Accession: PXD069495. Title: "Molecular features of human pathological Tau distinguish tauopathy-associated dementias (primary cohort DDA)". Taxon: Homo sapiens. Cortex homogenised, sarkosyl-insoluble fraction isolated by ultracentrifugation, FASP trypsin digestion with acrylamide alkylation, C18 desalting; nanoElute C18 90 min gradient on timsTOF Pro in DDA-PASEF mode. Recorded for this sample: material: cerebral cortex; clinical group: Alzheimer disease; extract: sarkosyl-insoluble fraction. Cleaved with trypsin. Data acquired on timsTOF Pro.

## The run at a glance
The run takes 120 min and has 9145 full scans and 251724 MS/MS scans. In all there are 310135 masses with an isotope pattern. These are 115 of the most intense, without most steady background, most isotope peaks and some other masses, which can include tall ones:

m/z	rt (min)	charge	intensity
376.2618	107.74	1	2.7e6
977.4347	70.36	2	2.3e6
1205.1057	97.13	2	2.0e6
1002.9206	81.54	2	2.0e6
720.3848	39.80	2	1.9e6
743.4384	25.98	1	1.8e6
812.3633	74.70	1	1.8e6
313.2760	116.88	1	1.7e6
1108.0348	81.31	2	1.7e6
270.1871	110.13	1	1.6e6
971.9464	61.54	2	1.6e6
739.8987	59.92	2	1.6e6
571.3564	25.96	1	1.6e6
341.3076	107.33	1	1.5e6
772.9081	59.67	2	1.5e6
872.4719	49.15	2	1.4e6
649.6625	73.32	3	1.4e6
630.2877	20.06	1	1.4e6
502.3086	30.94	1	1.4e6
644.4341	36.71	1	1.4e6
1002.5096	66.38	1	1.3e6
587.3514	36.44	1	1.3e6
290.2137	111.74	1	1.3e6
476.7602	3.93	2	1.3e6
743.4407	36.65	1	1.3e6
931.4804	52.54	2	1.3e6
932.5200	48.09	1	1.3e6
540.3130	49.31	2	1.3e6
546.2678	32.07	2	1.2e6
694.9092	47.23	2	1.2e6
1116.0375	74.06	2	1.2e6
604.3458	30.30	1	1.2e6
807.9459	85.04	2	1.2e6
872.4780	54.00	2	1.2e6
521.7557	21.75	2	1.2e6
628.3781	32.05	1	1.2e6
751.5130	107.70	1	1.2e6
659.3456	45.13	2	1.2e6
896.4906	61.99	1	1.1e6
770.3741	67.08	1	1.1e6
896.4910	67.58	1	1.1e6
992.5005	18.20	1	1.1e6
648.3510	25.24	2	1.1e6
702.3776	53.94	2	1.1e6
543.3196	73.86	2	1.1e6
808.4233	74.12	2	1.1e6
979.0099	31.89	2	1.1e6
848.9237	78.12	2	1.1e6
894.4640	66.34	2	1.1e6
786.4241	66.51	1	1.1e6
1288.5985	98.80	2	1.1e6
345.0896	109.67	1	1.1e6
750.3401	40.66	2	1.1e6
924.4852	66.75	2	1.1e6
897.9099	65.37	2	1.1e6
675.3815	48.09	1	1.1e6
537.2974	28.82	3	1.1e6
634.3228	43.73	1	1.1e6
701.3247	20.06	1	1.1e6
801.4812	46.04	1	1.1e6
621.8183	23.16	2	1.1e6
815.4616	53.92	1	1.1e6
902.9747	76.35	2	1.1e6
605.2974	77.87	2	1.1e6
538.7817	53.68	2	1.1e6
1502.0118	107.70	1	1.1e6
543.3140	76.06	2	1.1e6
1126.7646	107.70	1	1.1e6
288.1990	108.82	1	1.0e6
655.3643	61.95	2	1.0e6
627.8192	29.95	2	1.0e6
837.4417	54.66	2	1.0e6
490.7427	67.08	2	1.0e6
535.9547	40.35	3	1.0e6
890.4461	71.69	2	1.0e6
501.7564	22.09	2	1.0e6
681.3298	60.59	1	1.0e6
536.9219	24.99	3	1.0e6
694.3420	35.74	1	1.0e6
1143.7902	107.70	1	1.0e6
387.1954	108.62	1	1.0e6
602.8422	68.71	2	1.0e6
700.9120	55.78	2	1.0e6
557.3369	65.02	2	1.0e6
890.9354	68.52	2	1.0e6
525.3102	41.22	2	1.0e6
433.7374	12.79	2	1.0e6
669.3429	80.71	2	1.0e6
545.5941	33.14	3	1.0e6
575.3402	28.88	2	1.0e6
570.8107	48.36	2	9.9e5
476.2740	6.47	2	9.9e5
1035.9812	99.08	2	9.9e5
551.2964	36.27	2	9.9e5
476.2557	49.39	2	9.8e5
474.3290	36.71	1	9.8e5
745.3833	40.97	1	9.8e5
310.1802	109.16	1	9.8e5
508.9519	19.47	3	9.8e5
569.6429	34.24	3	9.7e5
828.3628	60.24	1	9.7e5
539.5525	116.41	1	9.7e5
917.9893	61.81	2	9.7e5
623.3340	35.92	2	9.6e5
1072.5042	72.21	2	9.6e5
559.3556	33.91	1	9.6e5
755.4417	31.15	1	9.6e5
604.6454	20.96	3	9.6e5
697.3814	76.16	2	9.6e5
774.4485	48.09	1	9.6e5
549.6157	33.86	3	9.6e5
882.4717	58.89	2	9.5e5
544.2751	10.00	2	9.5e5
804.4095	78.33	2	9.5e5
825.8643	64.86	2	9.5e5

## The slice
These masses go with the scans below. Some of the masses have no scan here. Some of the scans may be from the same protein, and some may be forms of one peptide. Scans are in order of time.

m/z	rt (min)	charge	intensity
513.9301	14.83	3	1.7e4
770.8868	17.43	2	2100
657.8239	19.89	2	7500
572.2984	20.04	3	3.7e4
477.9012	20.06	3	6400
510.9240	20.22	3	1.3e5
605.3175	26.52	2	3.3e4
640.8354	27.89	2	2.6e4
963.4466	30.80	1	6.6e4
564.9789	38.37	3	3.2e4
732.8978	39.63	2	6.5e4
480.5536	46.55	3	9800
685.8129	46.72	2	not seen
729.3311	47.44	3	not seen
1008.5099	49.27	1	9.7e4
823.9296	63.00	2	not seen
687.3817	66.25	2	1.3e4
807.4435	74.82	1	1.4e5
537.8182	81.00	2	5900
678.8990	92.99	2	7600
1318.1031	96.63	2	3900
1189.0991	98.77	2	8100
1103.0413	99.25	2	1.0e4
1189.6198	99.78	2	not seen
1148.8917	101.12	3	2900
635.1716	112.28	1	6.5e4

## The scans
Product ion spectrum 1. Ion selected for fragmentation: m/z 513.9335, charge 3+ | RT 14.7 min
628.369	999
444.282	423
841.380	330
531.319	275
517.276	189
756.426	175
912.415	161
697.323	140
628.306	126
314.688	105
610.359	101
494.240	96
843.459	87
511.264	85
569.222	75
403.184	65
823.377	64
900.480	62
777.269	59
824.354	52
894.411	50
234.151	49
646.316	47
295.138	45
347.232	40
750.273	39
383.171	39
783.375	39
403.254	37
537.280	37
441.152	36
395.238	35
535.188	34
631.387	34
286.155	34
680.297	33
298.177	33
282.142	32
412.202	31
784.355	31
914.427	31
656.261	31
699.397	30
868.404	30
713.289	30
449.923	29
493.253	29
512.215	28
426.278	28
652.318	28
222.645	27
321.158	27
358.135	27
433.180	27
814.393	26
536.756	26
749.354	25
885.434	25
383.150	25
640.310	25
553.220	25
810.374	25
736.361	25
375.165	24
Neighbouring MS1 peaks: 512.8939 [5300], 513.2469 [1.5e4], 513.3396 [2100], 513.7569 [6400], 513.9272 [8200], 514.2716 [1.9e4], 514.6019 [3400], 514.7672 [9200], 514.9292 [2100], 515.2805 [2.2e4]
Fragment annotation:
222.645 y4(2+)
298.177 internal SPL
314.688 y6(2+)
347.232 y3
358.135 internal NNE
426.278 y4-18
444.282 y4
493.253 b5-18
494.240 b5-17
511.264 b5
512.215 internal PGNNE
531.319 y5
610.359 y6-18
628.369 y6
640.310 b6
680.297 b7-17
697.323 b7
699.397 y7
756.426 y8
784.355 b8
823.377 b9-18
824.354 b9-17
841.380 b9
843.459 y9
894.411 b10-18
900.480 y10
912.415 b10
Top candidate: KPGNNEGSGAPSPLSK (99%)
From: Clathrin coat assembly protein AP180 (SNAP91, O60641)

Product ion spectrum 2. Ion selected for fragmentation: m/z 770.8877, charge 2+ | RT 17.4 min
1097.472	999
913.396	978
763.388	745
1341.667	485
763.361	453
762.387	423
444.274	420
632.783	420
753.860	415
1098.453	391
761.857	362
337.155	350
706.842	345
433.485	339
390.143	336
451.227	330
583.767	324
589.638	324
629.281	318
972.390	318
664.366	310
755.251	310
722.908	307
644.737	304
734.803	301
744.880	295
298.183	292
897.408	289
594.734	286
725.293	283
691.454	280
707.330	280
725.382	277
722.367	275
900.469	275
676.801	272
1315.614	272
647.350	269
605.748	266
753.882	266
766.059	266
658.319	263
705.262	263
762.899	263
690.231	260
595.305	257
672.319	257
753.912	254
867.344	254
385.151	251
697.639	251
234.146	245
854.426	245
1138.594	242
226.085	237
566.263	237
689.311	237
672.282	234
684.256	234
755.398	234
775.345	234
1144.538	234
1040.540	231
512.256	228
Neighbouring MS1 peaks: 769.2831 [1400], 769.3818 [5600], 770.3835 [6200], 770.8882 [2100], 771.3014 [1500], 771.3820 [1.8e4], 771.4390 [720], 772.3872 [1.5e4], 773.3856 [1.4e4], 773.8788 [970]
Against scan 1, this peptide measures about 0.98 Da heavier. Recurring here: that scan's y4 and y10. Moved by the same mass: scan 1's b5 to 512.256, b10 to 913.396.
Fragment annotation:
234.146 y2
444.274 y4
512.256 b5
658.319 y14(2+)
689.311 b15-17(2+)
706.842 y15(2+)
900.469 y10
913.396 b10
1097.472 b12
1144.538 y12
1315.614 y14
Top candidate: KPGNN(deam)EGSGAPSPLSK (75%); alternatively KPGN(deam)NEGSGAPSPLSK (20%)
From: Clathrin coat assembly protein AP180 (SNAP91, O60641)

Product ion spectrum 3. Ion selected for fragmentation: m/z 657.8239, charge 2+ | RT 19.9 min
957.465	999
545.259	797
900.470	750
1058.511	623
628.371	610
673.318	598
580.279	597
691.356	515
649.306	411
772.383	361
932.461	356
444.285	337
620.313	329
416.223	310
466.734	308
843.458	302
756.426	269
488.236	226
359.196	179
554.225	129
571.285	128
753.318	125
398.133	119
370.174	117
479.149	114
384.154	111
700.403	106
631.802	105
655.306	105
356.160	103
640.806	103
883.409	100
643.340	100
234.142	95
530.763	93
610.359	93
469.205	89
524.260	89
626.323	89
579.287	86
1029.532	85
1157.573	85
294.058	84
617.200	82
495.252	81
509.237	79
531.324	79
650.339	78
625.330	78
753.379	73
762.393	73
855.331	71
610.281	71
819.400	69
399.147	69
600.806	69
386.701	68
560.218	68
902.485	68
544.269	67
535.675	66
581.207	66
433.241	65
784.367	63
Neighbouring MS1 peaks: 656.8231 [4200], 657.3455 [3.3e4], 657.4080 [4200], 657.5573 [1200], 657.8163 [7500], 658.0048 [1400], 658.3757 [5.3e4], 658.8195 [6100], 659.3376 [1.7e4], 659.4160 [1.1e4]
Compared with scan 1, the neutral mass is about 225.15 Da lighter. Recurring here: that scan's y4, y5, y6, y8, y9 and y10.
Fragment annotation:
234.142 y2
398.133 b4-17
444.285 y4
531.324 y5
610.359 y6-18
620.313 y13-18(2+)
628.371 y6
649.306 prec-17(2+)
756.426 y8
843.458 y9
900.470 y10
1029.532 y11
Top candidate: GNNEGSGAPSPLSK (99%)
From: Clathrin coat assembly protein AP180 (SNAP91, O60641)

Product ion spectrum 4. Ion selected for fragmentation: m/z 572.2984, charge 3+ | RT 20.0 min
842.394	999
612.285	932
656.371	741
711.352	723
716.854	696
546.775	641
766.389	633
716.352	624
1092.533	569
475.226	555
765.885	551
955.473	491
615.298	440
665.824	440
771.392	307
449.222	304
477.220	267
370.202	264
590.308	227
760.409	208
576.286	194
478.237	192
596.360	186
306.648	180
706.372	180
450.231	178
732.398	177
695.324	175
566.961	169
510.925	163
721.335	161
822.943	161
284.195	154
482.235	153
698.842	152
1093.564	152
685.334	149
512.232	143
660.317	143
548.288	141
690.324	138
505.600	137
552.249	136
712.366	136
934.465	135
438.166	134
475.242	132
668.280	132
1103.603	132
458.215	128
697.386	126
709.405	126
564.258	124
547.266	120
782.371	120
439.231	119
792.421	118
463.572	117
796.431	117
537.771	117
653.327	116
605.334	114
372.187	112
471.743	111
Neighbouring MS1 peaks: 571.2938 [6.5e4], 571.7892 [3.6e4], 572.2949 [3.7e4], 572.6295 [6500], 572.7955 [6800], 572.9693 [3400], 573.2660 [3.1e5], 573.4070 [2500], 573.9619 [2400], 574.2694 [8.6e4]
Fragment annotation:
284.195 b3
306.648 y5(2+)
439.231 internal VTTH
475.226 y4
477.220 internal TTHH
478.237 y8(2+)
510.925 y13(3+)
537.771 y9-18(2+)
546.775 y9(2+)
605.334 b6-18
612.285 y5
615.298 y10(2+)
665.824 y11(2+)
706.372 b13(2+)
711.352 y6
716.352 y12(2+)
716.854 y12(2+) isotope
760.409 b7
765.885 y13(2+)
766.389 y13(2+) isotope
842.394 y7
955.473 y8
1092.533 y9
1103.603 b10
Top candidate: ALVTTHHLMVHGNER (99%)
From: Clathrin coat assembly protein AP180 (SNAP91, O60641)

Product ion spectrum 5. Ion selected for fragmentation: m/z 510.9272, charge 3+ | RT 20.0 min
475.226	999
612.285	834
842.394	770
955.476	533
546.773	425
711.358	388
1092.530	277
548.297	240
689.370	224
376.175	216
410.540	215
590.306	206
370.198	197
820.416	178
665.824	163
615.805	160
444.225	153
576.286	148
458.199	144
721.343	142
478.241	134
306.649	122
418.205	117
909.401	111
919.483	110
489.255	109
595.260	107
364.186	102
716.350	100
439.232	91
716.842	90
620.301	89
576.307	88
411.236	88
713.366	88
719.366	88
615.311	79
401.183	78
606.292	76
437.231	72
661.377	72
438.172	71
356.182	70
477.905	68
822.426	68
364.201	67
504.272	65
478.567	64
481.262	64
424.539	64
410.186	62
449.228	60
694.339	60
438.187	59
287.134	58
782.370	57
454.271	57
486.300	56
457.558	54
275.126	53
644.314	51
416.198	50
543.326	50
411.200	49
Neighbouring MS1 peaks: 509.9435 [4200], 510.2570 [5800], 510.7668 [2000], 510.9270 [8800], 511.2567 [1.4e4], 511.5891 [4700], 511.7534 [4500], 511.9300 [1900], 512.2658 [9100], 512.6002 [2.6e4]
Against scan 4, the neutral mass is about 184.11 Da lighter. Shared peaks include scan 4's y7, y8, y8(2+), y9, y9(2+), y10(2+), y11(2+) and y12(2+). Moved by the same mass: scan 4's b7 to 576.286 (b5 here), b10 to 919.483 (b8 here).
Fragment annotation:
275.126 internal HH
287.134 y2-17
306.649 y5(2+)
356.182 y6(2+)
376.175 internal THH
401.183 y3-17
410.540 y10(3+)
411.236 a4
418.205 y3
438.172 internal HGNE
439.232 b4
458.199 y4-17
475.226 y4
477.905 y12(3+)
478.241 y8(2+)
481.262 internal HLMV
489.255 internal THHL
546.773 y9(2+)
548.297 a5
576.286 b5
595.260 y5-17
606.292 y10-18(2+)
612.285 y5
615.311 y10(2+)
661.377 a6
665.824 y11(2+)
689.370 b6
694.339 y6-17
711.358 y6
716.350 y12(2+)
820.416 b7
842.394 y7
919.483 b8
955.476 y8
1092.530 y9
Top candidate: VTTHHLMVHGNER (99%)
From: Clathrin coat assembly protein AP180 (SNAP91, O60641)

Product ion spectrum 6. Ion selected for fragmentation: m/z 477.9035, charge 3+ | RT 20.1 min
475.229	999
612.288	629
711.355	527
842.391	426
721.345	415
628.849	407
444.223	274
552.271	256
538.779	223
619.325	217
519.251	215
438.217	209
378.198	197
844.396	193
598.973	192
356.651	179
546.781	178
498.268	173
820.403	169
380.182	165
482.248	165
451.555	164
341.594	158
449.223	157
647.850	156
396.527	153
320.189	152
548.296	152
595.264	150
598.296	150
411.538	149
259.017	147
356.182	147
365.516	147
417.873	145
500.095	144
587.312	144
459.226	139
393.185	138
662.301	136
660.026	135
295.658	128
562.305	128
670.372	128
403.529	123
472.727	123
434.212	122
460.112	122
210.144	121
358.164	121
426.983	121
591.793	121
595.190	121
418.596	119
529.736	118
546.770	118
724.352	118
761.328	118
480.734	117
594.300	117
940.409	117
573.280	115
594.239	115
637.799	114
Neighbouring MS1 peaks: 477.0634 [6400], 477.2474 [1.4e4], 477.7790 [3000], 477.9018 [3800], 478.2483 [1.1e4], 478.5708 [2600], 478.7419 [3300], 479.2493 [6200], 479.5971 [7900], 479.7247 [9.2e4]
Against scan 5, the neutral mass is about 99.07 Da lighter. Recurring here: scan 5's y4, y5, y6, y6(2+), y7 and y9(2+). Moved by the same mass: that scan's b7 to 721.345 (b6 here), b8 to 820.403 (b7 here).
Fragment annotation:
295.658 b5(2+)
356.182 y6(2+)
444.223 y11(3+)
475.229 y4
519.251 internal HHLM
546.770 y9(2+)
595.264 y5-17
612.288 y5
711.355 y6
721.345 b6
820.403 b7
842.391 y7
Top candidate: TTHHLMVHGNER (85%)
From: Clathrin coat assembly protein AP180 (SNAP91, O60641)

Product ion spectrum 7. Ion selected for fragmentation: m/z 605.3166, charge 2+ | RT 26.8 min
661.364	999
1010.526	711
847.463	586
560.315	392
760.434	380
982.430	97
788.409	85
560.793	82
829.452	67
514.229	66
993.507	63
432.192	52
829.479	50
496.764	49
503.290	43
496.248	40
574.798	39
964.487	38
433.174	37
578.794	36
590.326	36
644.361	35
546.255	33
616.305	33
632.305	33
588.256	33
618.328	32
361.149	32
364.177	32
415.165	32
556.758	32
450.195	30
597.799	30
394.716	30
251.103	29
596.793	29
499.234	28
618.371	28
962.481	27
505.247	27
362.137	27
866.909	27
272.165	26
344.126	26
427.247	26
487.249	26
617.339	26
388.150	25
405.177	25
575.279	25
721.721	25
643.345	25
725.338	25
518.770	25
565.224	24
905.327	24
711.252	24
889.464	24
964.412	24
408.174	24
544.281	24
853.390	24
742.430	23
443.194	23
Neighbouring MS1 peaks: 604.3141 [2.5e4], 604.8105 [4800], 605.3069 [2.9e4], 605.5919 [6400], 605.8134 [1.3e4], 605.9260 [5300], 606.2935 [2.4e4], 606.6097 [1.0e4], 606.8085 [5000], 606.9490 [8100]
Fragment annotation:
251.103 internal YS
432.192 b4-18
433.174 b4-17
450.195 b4
496.764 y10-18(2+)
503.290 y5
560.315 y6
560.793 y11-18(2+)
596.793 prec-17(2+)
632.305 b6-18
643.345 y7-18
661.364 y7
742.430 y8-18
760.434 y8
829.452 y9-18
847.463 y9
964.487 b10
993.507 y10-17
1010.526 y10
Top candidate: AQYSVTGSAVAR (99%)
From: Clathrin coat assembly protein AP180 (SNAP91, O60641)

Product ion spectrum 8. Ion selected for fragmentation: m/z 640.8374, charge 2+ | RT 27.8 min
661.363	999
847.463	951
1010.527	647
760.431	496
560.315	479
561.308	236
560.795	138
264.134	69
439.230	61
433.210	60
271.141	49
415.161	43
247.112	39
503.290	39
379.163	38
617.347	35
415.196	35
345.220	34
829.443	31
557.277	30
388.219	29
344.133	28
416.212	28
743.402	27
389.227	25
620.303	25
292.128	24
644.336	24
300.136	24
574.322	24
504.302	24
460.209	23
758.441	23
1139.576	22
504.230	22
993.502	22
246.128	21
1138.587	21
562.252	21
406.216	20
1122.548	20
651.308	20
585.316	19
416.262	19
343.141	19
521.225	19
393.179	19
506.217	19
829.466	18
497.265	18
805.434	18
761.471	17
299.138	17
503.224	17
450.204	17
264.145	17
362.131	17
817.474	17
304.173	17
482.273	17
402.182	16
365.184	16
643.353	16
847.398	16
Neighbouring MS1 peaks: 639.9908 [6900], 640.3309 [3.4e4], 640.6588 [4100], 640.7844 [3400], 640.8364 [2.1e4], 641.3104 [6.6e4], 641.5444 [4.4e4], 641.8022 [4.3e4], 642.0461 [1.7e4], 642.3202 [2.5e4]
Against scan 7, this peptide measures about 71.04 Da heavier. The peaks in common include scan 7's y5, y6, y7, y8, y9 and y10.
Fragment annotation:
264.134 internal QY-28
271.141 b3
292.128 internal QY
345.220 y3
379.163 internal QYS
416.262 y4
503.224 b5-18
503.290 y5
560.315 y6
560.795 y11-18(2+)
620.303 b6
643.353 y7-18
644.336 y7-17
661.363 y7
743.402 y8-17
760.431 y8
829.443 y9-18
847.398 b9-18
847.463 y9
993.502 y10-17
1010.527 y10
1138.587 y11
Top candidate: AAQYSVTGSAVAR (99%)
From: Clathrin coat assembly protein AP180 (SNAP91, O60641)

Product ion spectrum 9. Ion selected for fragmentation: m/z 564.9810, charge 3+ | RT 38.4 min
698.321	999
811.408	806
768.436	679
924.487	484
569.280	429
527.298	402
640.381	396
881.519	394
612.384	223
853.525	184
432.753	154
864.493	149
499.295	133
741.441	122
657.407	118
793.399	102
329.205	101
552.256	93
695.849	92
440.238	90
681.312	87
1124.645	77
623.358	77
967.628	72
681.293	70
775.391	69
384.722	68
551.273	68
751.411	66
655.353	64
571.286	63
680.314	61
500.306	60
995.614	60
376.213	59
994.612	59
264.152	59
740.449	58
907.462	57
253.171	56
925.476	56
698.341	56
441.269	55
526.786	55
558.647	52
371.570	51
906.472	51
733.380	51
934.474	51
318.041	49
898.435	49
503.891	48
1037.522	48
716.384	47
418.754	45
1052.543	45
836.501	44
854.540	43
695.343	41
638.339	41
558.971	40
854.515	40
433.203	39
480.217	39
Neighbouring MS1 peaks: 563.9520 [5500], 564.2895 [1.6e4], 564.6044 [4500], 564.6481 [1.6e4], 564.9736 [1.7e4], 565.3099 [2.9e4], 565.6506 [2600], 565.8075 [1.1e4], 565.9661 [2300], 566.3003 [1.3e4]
Fragment annotation:
253.171 b2-17
264.152 b4(2+)
376.213 b6-17(2+)
384.722 b6(2+)
432.753 b7-17(2+)
440.238 y3
441.269 b7(2+)
526.786 y8(2+)
527.298 b4
551.273 y4-18
552.256 y4-17
558.647 prec-18(3+)
558.971 prec-17(3+)
569.280 y4
612.384 a5
623.358 b5-17
638.339 y10-18(2+)
640.381 b5
680.314 y5-18
681.293 y5-17
681.312 y5-18 isotope
698.321 y5
751.411 b6-17
768.436 b6
793.399 y6-18
811.408 y6
853.525 a7
864.493 b7-17
881.519 b7
906.472 y7-18
907.462 y7-17
924.487 y7
994.612 b8
995.614 b8 isotope
1052.543 y8
Top candidate: LREQLQLLEEQHR isolated at M+1 (90%)
From: Plectin (PLEC, Q15149)

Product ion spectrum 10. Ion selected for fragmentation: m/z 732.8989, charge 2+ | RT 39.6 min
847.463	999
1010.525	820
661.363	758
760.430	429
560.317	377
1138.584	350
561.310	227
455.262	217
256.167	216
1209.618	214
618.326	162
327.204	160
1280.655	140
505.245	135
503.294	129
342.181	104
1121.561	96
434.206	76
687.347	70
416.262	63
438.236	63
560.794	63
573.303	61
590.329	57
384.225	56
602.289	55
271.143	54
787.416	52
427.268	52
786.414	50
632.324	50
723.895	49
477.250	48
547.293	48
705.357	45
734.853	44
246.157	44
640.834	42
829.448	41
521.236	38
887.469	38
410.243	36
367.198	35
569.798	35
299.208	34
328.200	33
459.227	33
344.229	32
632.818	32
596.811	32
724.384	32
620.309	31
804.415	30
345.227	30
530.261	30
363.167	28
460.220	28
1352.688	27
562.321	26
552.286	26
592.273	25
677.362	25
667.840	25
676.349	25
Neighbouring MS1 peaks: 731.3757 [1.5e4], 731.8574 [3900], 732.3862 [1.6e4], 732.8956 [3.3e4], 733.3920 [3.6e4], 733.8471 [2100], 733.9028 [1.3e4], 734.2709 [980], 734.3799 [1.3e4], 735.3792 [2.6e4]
Relative to scan 8, this peptide measures about 184.12 Da heavier. Recurring here: scan 8's y4, y5, y6, y7, y8, y9, y10 and y11. Moved by the same mass: scan 8's b3 to 455.262 (b5 here), b6 to 804.415 (b8 here).
Fragment annotation:
246.157 y2
256.167 b3
299.208 a4
327.204 b4
328.200 y3-17
345.227 y3
363.167 internal AQY
416.262 y4
427.268 a5
434.206 internal AAQY
438.236 b5-17
455.262 b5
503.294 y5
560.317 y6
560.794 y11-18(2+)
569.798 y11(2+)
590.329 a6
596.811 y12-17(2+)
618.326 b6
632.324 y13-17(2+)
640.834 y13(2+)
661.363 y7
667.840 y14-17(2+)
676.349 y14(2+)
677.362 a7
687.347 b7-18
705.357 b7
723.895 prec-18(2+)
724.384 prec-17(2+)
760.430 y8
786.414 b8-18
804.415 b8
829.448 y9-18
847.463 y9
887.469 b9-18
1010.525 y10
1121.561 y11-17
1138.584 y11
1209.618 y12
1280.655 y13
Top candidate: IAAAQYSVTGSAVAR (99%)
From: Clathrin coat assembly protein AP180 (SNAP91, O60641)

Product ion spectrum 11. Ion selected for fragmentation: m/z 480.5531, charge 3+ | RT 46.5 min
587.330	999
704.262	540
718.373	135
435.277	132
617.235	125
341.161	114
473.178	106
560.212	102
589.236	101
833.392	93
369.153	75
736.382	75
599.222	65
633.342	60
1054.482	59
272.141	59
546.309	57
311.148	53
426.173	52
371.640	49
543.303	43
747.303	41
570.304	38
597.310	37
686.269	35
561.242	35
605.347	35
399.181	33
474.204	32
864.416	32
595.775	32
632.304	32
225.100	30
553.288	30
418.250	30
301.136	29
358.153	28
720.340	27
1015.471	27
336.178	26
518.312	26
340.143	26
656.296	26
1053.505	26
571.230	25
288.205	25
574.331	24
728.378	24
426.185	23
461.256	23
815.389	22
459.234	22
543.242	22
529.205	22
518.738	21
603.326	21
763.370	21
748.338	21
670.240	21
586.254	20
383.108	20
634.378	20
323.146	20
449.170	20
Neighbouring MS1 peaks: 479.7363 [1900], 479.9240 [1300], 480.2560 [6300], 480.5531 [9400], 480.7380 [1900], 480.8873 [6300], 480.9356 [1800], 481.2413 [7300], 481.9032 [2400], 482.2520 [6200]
Fragment annotation:
225.100 internal SH
288.205 y2
358.153 internal HGY
369.153 b4
418.250 y3-17
426.173 b5
435.277 y3
473.178 internal HGYD
518.312 y4
561.242 a6
571.230 b6-18
587.330 y5-18
589.236 b6
595.775 y10-18(2+)
605.347 y5
704.262 b7
718.373 y6-18
736.382 y6
833.392 y7-18
1054.482 y9-17
Top candidate: SGSHGYDMST(-h2o)FIR (75%); alternatively SGSHGYDMS(-h2o)TFIR (15%)
From: Clathrin coat assembly protein AP180 (SNAP91, O60641)

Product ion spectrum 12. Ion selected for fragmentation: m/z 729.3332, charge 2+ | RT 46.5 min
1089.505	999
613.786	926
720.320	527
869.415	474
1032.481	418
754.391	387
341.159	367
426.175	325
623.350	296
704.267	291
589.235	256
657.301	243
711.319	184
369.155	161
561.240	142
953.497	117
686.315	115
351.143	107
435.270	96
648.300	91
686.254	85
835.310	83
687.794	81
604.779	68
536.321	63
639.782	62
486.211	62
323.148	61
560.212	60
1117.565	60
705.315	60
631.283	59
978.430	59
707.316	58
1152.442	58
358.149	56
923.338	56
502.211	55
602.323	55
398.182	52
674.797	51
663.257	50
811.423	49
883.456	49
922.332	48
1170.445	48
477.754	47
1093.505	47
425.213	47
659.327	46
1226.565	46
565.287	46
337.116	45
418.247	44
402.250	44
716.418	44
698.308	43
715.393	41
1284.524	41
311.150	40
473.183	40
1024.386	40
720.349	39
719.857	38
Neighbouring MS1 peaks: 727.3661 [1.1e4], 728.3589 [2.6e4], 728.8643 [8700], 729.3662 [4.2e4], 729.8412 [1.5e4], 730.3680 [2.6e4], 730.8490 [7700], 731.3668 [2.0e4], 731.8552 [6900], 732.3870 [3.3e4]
Fragment annotation:
341.159 a4
351.143 b4-18
358.149 internal HGY
369.155 b4
398.182 a5
418.247 y3-17
426.175 b5
435.270 y3
536.321 y4
561.240 a6
589.235 b6
604.779 y10-18(2+)
613.786 y10(2+)
623.350 y5
648.300 y11-18(2+)
657.301 y11(2+)
686.254 b7-18
704.267 b7
720.320 prec-18(2+)
754.391 y6
835.310 b8
869.415 y7
922.332 b9
1032.481 y8
1089.505 y9
1152.442 b11-18
1170.445 b11
1226.565 y10
Top candidate: SGSHGYDMSTFIR (99%)
From: Clathrin coat assembly protein AP180 (SNAP91, O60641)

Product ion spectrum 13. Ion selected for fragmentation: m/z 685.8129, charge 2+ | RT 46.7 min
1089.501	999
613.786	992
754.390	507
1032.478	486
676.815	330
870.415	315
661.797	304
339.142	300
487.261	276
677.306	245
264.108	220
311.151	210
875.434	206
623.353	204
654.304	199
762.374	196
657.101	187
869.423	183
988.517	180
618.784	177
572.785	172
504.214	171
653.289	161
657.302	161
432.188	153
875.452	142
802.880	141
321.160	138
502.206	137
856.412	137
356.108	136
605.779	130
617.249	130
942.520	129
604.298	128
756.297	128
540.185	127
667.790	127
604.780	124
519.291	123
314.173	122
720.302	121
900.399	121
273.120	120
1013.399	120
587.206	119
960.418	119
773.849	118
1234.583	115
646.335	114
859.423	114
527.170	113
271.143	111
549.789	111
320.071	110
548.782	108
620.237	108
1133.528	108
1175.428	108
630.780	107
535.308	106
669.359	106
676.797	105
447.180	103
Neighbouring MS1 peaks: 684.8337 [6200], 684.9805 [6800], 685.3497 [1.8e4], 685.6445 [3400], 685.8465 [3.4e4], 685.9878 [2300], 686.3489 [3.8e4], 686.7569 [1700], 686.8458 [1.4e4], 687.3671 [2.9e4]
Against scan 12, the neutral mass is about 87.04 Da lighter. The peaks in common include scan 12's y5, y6, y7, y8, y9, y10(2+) and y11(2+). Moved by the same mass: scan 12's b5 to 339.142 (b4 here), b6 to 502.206 (b5 here).
Fragment annotation:
264.108 b3-18
339.142 b4
502.206 b5
519.291 y4-17
604.780 y10-18(2+)
613.786 y10(2+)
623.353 y5
657.302 y11(2+)
677.306 prec-17(2+)
754.390 y6
869.423 y7
1032.478 y8
1089.501 y9
Top candidate: GSHGYDMSTFIR (99%)
From: Clathrin coat assembly protein AP180 (SNAP91, O60641)

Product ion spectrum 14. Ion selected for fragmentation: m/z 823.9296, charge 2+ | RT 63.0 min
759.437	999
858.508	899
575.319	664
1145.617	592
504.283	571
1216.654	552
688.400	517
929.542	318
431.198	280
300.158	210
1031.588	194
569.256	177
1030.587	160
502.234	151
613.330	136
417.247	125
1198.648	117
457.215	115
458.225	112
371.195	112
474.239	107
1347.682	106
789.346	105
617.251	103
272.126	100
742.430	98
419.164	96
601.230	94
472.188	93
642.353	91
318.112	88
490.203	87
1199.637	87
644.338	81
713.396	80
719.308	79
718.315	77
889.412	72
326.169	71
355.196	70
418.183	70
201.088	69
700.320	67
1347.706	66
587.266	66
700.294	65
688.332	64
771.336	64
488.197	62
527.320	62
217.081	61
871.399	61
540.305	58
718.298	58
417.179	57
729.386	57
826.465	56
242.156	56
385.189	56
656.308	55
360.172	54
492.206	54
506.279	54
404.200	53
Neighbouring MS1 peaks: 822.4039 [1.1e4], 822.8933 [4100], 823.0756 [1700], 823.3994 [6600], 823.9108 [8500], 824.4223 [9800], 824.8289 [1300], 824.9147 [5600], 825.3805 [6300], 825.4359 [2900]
Fragment annotation:
201.088 b2
217.081 internal DT
300.158 b3
318.112 internal MAD
417.179 internal VMAD
417.247 y4
431.198 b4
474.239 a5
502.234 b5
504.283 y5
575.319 y6
688.400 y7
700.294 b7-18
718.315 b7
759.437 y8
771.336 b8-18
789.346 b8
858.508 y9
929.542 y10
1030.587 y11
1031.588 y11 isotope
1145.617 y12
1198.648 y13-18
1199.637 y13-17
1216.654 y13
1347.682 y14
Top candidate: AEVMADTAVALASGNVK (99%)
From: Neurofibromin (NF1, P21359)

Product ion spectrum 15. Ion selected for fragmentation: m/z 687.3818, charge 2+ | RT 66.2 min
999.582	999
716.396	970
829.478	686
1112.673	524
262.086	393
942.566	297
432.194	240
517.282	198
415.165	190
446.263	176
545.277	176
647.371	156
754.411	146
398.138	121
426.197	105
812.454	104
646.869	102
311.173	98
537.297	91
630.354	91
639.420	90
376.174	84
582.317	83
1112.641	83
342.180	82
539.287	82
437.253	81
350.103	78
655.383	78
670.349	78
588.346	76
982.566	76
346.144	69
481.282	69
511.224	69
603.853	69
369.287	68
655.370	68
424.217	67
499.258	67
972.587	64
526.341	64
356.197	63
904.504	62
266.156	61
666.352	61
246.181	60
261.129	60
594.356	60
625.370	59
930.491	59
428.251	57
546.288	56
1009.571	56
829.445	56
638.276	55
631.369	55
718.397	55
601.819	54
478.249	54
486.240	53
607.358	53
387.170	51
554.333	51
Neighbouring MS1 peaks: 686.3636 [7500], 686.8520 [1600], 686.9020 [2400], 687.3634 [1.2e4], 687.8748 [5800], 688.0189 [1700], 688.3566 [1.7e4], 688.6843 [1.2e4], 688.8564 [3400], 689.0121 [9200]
Fragment annotation:
246.181 y2
261.129 internal M(ox)L
262.086 b2
311.173 b3-64
342.180 internal GNVA
415.165 b4-17
428.251 y4-18
432.194 b4
446.263 y4
517.282 a5
545.277 b5
630.354 y12(2+)
655.383 prec-64(2+)
716.396 y7
812.454 y8-17
829.478 y8
942.566 y9
982.566 y10-17
999.582 y10
1112.673 y11
Top candidate: NM(ox)LGLLGNVAEVK (99%)
From: Protein zer-1 homolog (ZER1, Q7Z7L7)

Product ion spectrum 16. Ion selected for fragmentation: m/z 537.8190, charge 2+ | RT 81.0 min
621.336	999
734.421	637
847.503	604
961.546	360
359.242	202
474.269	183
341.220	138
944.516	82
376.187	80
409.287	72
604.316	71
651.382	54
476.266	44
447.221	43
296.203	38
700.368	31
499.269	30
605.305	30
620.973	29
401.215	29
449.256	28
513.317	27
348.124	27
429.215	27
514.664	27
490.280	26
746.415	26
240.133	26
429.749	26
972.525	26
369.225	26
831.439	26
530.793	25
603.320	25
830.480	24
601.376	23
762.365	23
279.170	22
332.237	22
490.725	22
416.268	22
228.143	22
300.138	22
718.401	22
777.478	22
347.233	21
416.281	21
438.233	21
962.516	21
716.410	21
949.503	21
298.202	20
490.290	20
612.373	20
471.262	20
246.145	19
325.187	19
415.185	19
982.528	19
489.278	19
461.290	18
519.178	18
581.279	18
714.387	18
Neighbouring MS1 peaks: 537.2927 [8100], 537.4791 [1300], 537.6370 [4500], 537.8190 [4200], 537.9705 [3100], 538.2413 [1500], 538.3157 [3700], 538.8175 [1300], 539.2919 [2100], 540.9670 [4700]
Fragment annotation:
341.220 b3
359.242 y3
376.187 internal LFD
474.269 y4
601.376 b5
603.320 y5-18
604.316 y5-17
621.336 y5
716.410 b6
734.421 y6
830.480 y7-17
847.503 y7
944.516 y8-17
961.546 y8
Top candidate: INLLFDIAR (99%)
From: Protein zer-1 homolog (ZER1, Q7Z7L7)

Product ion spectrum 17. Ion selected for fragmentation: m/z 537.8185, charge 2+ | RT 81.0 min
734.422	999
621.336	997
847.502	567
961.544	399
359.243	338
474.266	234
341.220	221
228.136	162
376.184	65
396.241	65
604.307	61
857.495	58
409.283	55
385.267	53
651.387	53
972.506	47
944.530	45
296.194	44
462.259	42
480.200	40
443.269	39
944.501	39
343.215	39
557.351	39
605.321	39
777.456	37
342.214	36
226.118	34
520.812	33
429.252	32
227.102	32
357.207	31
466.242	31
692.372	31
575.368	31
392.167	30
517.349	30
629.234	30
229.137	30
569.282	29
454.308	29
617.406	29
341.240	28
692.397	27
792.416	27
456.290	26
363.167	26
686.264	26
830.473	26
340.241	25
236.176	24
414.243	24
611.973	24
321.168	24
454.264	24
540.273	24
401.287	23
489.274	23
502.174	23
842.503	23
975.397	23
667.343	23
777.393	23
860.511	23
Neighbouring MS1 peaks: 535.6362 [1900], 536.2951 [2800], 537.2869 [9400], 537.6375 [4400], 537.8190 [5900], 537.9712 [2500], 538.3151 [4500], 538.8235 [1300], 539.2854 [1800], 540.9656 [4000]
The same precursor as scan 16 and at about the same time. Shared peaks include scan 16's b3, y3, y4, y5, y6, y7 and y8.
Fragment annotation:
228.136 b2
229.137 b2 isotope
341.220 b3
342.214 y3-17
359.243 y3
454.308 b4
474.266 y4
489.274 internal LLFD
604.307 y5-17
621.336 y5
734.422 y6
830.473 y7-17
847.502 y7
944.530 y8-17
961.544 y8
Top candidate: INLLFDIAR (99%)
From: Protein zer-1 homolog (ZER1, Q7Z7L7)

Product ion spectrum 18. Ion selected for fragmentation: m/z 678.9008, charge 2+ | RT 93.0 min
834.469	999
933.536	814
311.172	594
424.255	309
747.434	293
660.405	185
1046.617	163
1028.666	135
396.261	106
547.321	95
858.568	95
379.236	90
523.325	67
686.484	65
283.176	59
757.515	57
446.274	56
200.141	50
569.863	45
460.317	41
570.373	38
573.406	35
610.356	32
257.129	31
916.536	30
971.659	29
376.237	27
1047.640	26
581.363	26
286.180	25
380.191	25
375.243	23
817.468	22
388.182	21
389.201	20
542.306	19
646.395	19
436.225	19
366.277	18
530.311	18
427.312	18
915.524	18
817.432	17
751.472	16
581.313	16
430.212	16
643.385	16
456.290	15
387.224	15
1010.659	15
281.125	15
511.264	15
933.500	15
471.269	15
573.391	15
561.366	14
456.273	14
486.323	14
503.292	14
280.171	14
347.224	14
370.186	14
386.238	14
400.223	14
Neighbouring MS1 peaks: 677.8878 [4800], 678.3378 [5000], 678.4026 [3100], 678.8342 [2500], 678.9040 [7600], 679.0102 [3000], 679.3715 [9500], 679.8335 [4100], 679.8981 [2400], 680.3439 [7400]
Fragment annotation: no assignments
Top candidate: unidentified

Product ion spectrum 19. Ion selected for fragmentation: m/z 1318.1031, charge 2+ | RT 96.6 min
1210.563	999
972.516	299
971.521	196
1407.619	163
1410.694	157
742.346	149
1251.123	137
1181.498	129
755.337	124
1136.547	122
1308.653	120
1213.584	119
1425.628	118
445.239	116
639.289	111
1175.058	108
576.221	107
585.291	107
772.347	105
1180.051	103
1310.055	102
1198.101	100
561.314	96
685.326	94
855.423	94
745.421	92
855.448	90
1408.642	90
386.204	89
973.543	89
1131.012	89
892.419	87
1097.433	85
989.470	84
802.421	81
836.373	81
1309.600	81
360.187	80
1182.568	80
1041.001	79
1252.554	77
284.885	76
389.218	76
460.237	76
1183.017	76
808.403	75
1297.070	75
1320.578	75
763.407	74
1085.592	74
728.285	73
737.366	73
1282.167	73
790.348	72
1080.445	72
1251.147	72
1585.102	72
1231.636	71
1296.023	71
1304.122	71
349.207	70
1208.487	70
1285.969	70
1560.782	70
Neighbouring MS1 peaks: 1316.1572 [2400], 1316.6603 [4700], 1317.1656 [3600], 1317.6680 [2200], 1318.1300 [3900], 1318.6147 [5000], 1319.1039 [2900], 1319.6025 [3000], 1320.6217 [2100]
Fragment annotation:
445.239 internal FSIP
576.221 b4
742.346 y5
772.347 b6-18
790.348 b6
855.448 y6
1208.487 b9-17
1210.563 y9
1252.554 y19-17(2+)
1309.600 prec-17(2+)
1407.619 b11-18
1410.694 y11
1425.628 b11
Top candidate: NC(pam)C(pam)LTLC(pam)NFSIPEELEFQYR (90%)
From: Protein zer-1 homolog (ZER1, Q7Z7L7)

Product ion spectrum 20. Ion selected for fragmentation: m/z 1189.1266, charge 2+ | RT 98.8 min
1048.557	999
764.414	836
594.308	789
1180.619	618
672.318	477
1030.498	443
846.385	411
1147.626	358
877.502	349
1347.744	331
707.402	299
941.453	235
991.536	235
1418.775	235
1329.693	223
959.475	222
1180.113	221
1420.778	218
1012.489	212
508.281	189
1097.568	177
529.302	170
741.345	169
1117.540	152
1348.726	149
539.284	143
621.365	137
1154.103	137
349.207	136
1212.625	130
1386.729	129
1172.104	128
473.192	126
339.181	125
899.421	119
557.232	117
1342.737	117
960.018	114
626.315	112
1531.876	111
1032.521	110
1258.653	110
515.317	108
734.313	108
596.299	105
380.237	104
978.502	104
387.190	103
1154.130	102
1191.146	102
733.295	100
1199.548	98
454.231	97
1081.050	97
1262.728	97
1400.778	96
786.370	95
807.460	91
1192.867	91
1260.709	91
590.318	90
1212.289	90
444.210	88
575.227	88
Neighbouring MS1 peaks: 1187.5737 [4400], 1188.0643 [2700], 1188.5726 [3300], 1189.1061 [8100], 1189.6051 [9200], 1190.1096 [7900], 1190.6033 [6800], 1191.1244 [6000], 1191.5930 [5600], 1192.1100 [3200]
Fragment annotation:
349.207 y3
444.210 b5
539.284 b6-18
594.308 y6
672.318 b7
707.402 y7
741.345 b8-18
764.414 y8
846.385 b9
877.502 y9
941.453 b10-18
959.475 b10
991.536 y10
1012.489 b11-18
1030.498 b11
1048.557 y11
1117.540 b12
1147.626 y12
1180.113 prec-18(2+)
1180.619 prec-17(2+)
1212.625 b13-18
1260.709 y13
1329.693 b14
1347.744 y14
1386.729 b15
1400.778 y15-18
1418.775 y15
1531.876 y16
Top candidate: ALGSDLDSSLASLVGNLGISGTTTK (99%)
From: Clathrin coat assembly protein AP180 (SNAP91, O60641)

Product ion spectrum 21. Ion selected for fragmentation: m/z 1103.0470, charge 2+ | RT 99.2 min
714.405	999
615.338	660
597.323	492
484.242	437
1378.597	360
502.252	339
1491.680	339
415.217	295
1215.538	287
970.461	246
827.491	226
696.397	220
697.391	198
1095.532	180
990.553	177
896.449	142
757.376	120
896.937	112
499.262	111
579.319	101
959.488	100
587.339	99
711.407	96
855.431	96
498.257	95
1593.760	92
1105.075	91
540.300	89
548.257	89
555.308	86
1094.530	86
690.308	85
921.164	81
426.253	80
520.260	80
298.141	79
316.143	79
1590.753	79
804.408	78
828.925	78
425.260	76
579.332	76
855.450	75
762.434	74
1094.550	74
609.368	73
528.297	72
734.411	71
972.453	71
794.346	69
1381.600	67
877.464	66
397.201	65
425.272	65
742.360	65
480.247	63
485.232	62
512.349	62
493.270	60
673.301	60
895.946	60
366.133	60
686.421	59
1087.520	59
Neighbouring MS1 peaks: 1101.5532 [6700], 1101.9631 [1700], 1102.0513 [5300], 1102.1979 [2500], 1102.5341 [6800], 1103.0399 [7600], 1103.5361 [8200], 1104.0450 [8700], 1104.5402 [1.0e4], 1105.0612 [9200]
Fragment annotation:
298.141 b3-18
397.201 b4-18
415.217 b4
425.260 y3
484.242 b5-18
502.252 b5
587.339 a6
597.323 b6-18
615.338 b6
696.397 b7-18
714.405 b7
742.360 y6
827.491 b8
855.431 y7
895.946 y15(2+)
970.461 y8
990.553 b9
1094.530 prec-17(2+)
1215.538 y10
1378.597 y11
1491.680 y12
1590.753 y13
Top candidate: DSLVSLVLYNMDLSDDHIR (99%)
From: Protein zer-1 homolog (ZER1, Q7Z7L7)

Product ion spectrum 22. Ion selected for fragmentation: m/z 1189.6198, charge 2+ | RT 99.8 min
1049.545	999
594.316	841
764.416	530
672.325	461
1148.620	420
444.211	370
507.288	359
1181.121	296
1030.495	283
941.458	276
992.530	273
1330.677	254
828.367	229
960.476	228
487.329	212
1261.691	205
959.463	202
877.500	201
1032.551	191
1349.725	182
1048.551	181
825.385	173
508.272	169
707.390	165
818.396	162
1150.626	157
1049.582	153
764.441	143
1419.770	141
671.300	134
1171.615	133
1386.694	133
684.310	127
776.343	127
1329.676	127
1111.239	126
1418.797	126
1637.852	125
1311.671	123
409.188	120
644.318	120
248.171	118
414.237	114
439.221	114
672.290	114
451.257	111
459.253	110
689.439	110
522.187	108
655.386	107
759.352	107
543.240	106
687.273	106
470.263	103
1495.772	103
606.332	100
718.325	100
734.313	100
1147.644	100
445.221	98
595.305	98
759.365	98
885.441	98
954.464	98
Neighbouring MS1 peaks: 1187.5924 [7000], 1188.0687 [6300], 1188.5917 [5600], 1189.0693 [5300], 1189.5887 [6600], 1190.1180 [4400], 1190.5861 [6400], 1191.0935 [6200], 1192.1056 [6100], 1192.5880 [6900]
Relative to scan 20, this peptide measures about 0.99 Da heavier. Recurring here: that scan's b7, b10, b11, b14, y6, y7, y8 and y9. Moved by the same mass: scan 20's y10 to 992.530, y11 to 1049.545, y12 to 1148.620, y13 to 1261.691, y15 to 1419.770.
Fragment annotation:
444.211 b5
594.316 y6
672.325 b7
707.390 y7
759.352 b8
764.416 y8
828.367 b9-18
877.500 y9
941.458 b10-18
959.463 b10
992.530 y10
1030.495 b11
1049.545 y11
1148.620 y12
1181.121 prec-17(2+)
1261.691 y13
1311.671 b14-18
1329.676 b14
1386.694 b15
1419.770 y15
Top candidate: ALGSDLDSSLASLVGN(deam)LGISGTTTK (98%)
From: Clathrin coat assembly protein AP180 (SNAP91, O60641)

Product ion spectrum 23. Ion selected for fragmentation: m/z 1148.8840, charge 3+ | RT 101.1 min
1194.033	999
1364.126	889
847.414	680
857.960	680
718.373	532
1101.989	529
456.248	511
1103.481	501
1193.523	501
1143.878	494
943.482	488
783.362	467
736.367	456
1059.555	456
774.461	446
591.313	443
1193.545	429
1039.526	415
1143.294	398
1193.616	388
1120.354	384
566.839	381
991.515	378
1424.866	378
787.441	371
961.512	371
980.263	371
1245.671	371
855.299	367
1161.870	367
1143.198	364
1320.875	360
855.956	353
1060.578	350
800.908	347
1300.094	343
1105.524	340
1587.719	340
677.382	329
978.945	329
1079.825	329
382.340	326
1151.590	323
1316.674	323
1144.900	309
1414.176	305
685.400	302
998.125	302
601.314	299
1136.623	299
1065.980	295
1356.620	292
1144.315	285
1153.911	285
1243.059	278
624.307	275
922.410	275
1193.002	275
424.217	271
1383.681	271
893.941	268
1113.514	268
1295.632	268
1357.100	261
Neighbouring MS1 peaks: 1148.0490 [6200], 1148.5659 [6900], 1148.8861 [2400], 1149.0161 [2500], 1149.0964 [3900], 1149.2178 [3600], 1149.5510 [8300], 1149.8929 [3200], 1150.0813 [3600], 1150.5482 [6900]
Fragment annotation:
456.248 b4
718.373 b6
783.362 y13(2+)
847.414 b7
943.482 b8-17
1059.555 b9
1113.514 b19-17(2+)
1143.198 prec-17(3+)
1193.523 y20(2+)
1194.033 y20(2+) isotope
1243.059 y21(2+)
1364.126 y23(2+)
Top candidate: LVNEYVELVNAAC(pam)NFEPHESFFSLFSDPR (60%)
From: Protein zer-1 homolog (ZER1, Q7Z7L7), if the peptide is right

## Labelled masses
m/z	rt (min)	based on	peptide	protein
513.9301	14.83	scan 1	KPGNNEGSGAPSPLSK	SNAP91
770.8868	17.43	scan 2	KPGNN(deam)EGSGAPSPLSK (site uncertain)	SNAP91
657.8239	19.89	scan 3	GNNEGSGAPSPLSK	SNAP91
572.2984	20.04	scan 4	ALVTTHHLMVHGNER	SNAP91
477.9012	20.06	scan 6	TTHHLMVHGNER	SNAP91
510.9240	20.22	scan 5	VTTHHLMVHGNER	SNAP91
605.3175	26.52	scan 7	AQYSVTGSAVAR	SNAP91
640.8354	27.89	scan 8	AAQYSVTGSAVAR	SNAP91
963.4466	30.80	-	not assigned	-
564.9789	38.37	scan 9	LREQLQLLEEQHR isolated at M+1	PLEC
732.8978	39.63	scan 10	IAAAQYSVTGSAVAR	SNAP91
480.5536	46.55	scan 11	SGSHGYDMST(-h2o)FIR (site uncertain)	SNAP91
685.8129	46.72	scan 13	GSHGYDMSTFIR	SNAP91
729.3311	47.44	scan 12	SGSHGYDMSTFIR	SNAP91
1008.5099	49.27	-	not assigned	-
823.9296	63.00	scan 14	AEVMADTAVALASGNVK	NF1
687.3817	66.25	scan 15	NM(ox)LGLLGNVAEVK	ZER1
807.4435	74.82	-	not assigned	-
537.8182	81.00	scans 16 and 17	INLLFDIAR	ZER1
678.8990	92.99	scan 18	not assigned	-
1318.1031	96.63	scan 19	NC(pam)C(pam)LTLC(pam)NFSIPEELEFQYR	ZER1
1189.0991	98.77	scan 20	ALGSDLDSSLASLVGNLGISGTTTK	SNAP91
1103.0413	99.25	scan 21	DSLVSLVLYNMDLSDDHIR	ZER1
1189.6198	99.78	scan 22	ALGSDLDSSLASLVGN(deam)LGISGTTTK	SNAP91
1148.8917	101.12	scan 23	LVNEYVELVNAAC(pam)NFEPHESFFSLFSDPR (uncertain)	ZER1, if the peptide is right
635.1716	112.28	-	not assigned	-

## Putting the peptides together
- Scans 1, 2, 3, 4, 5, 6, 7, 8, 10, 11, 12, 13, 20 and 22: 11 peptides of Clathrin coat assembly protein AP180 (SNAP91, O60641). These scans cover residues 10-24, 78-92, 113-125, 289-304 and 752-776 of its 907 residues.
- Scans 15, 16, 17, 19 and 21: 4 peptides of Protein zer-1 homolog (ZER1, Q7Z7L7). These scans cover residues 222-240, 375-383, 457-476 and 590-602 of its 766 residues. Scan 23 may belong here too.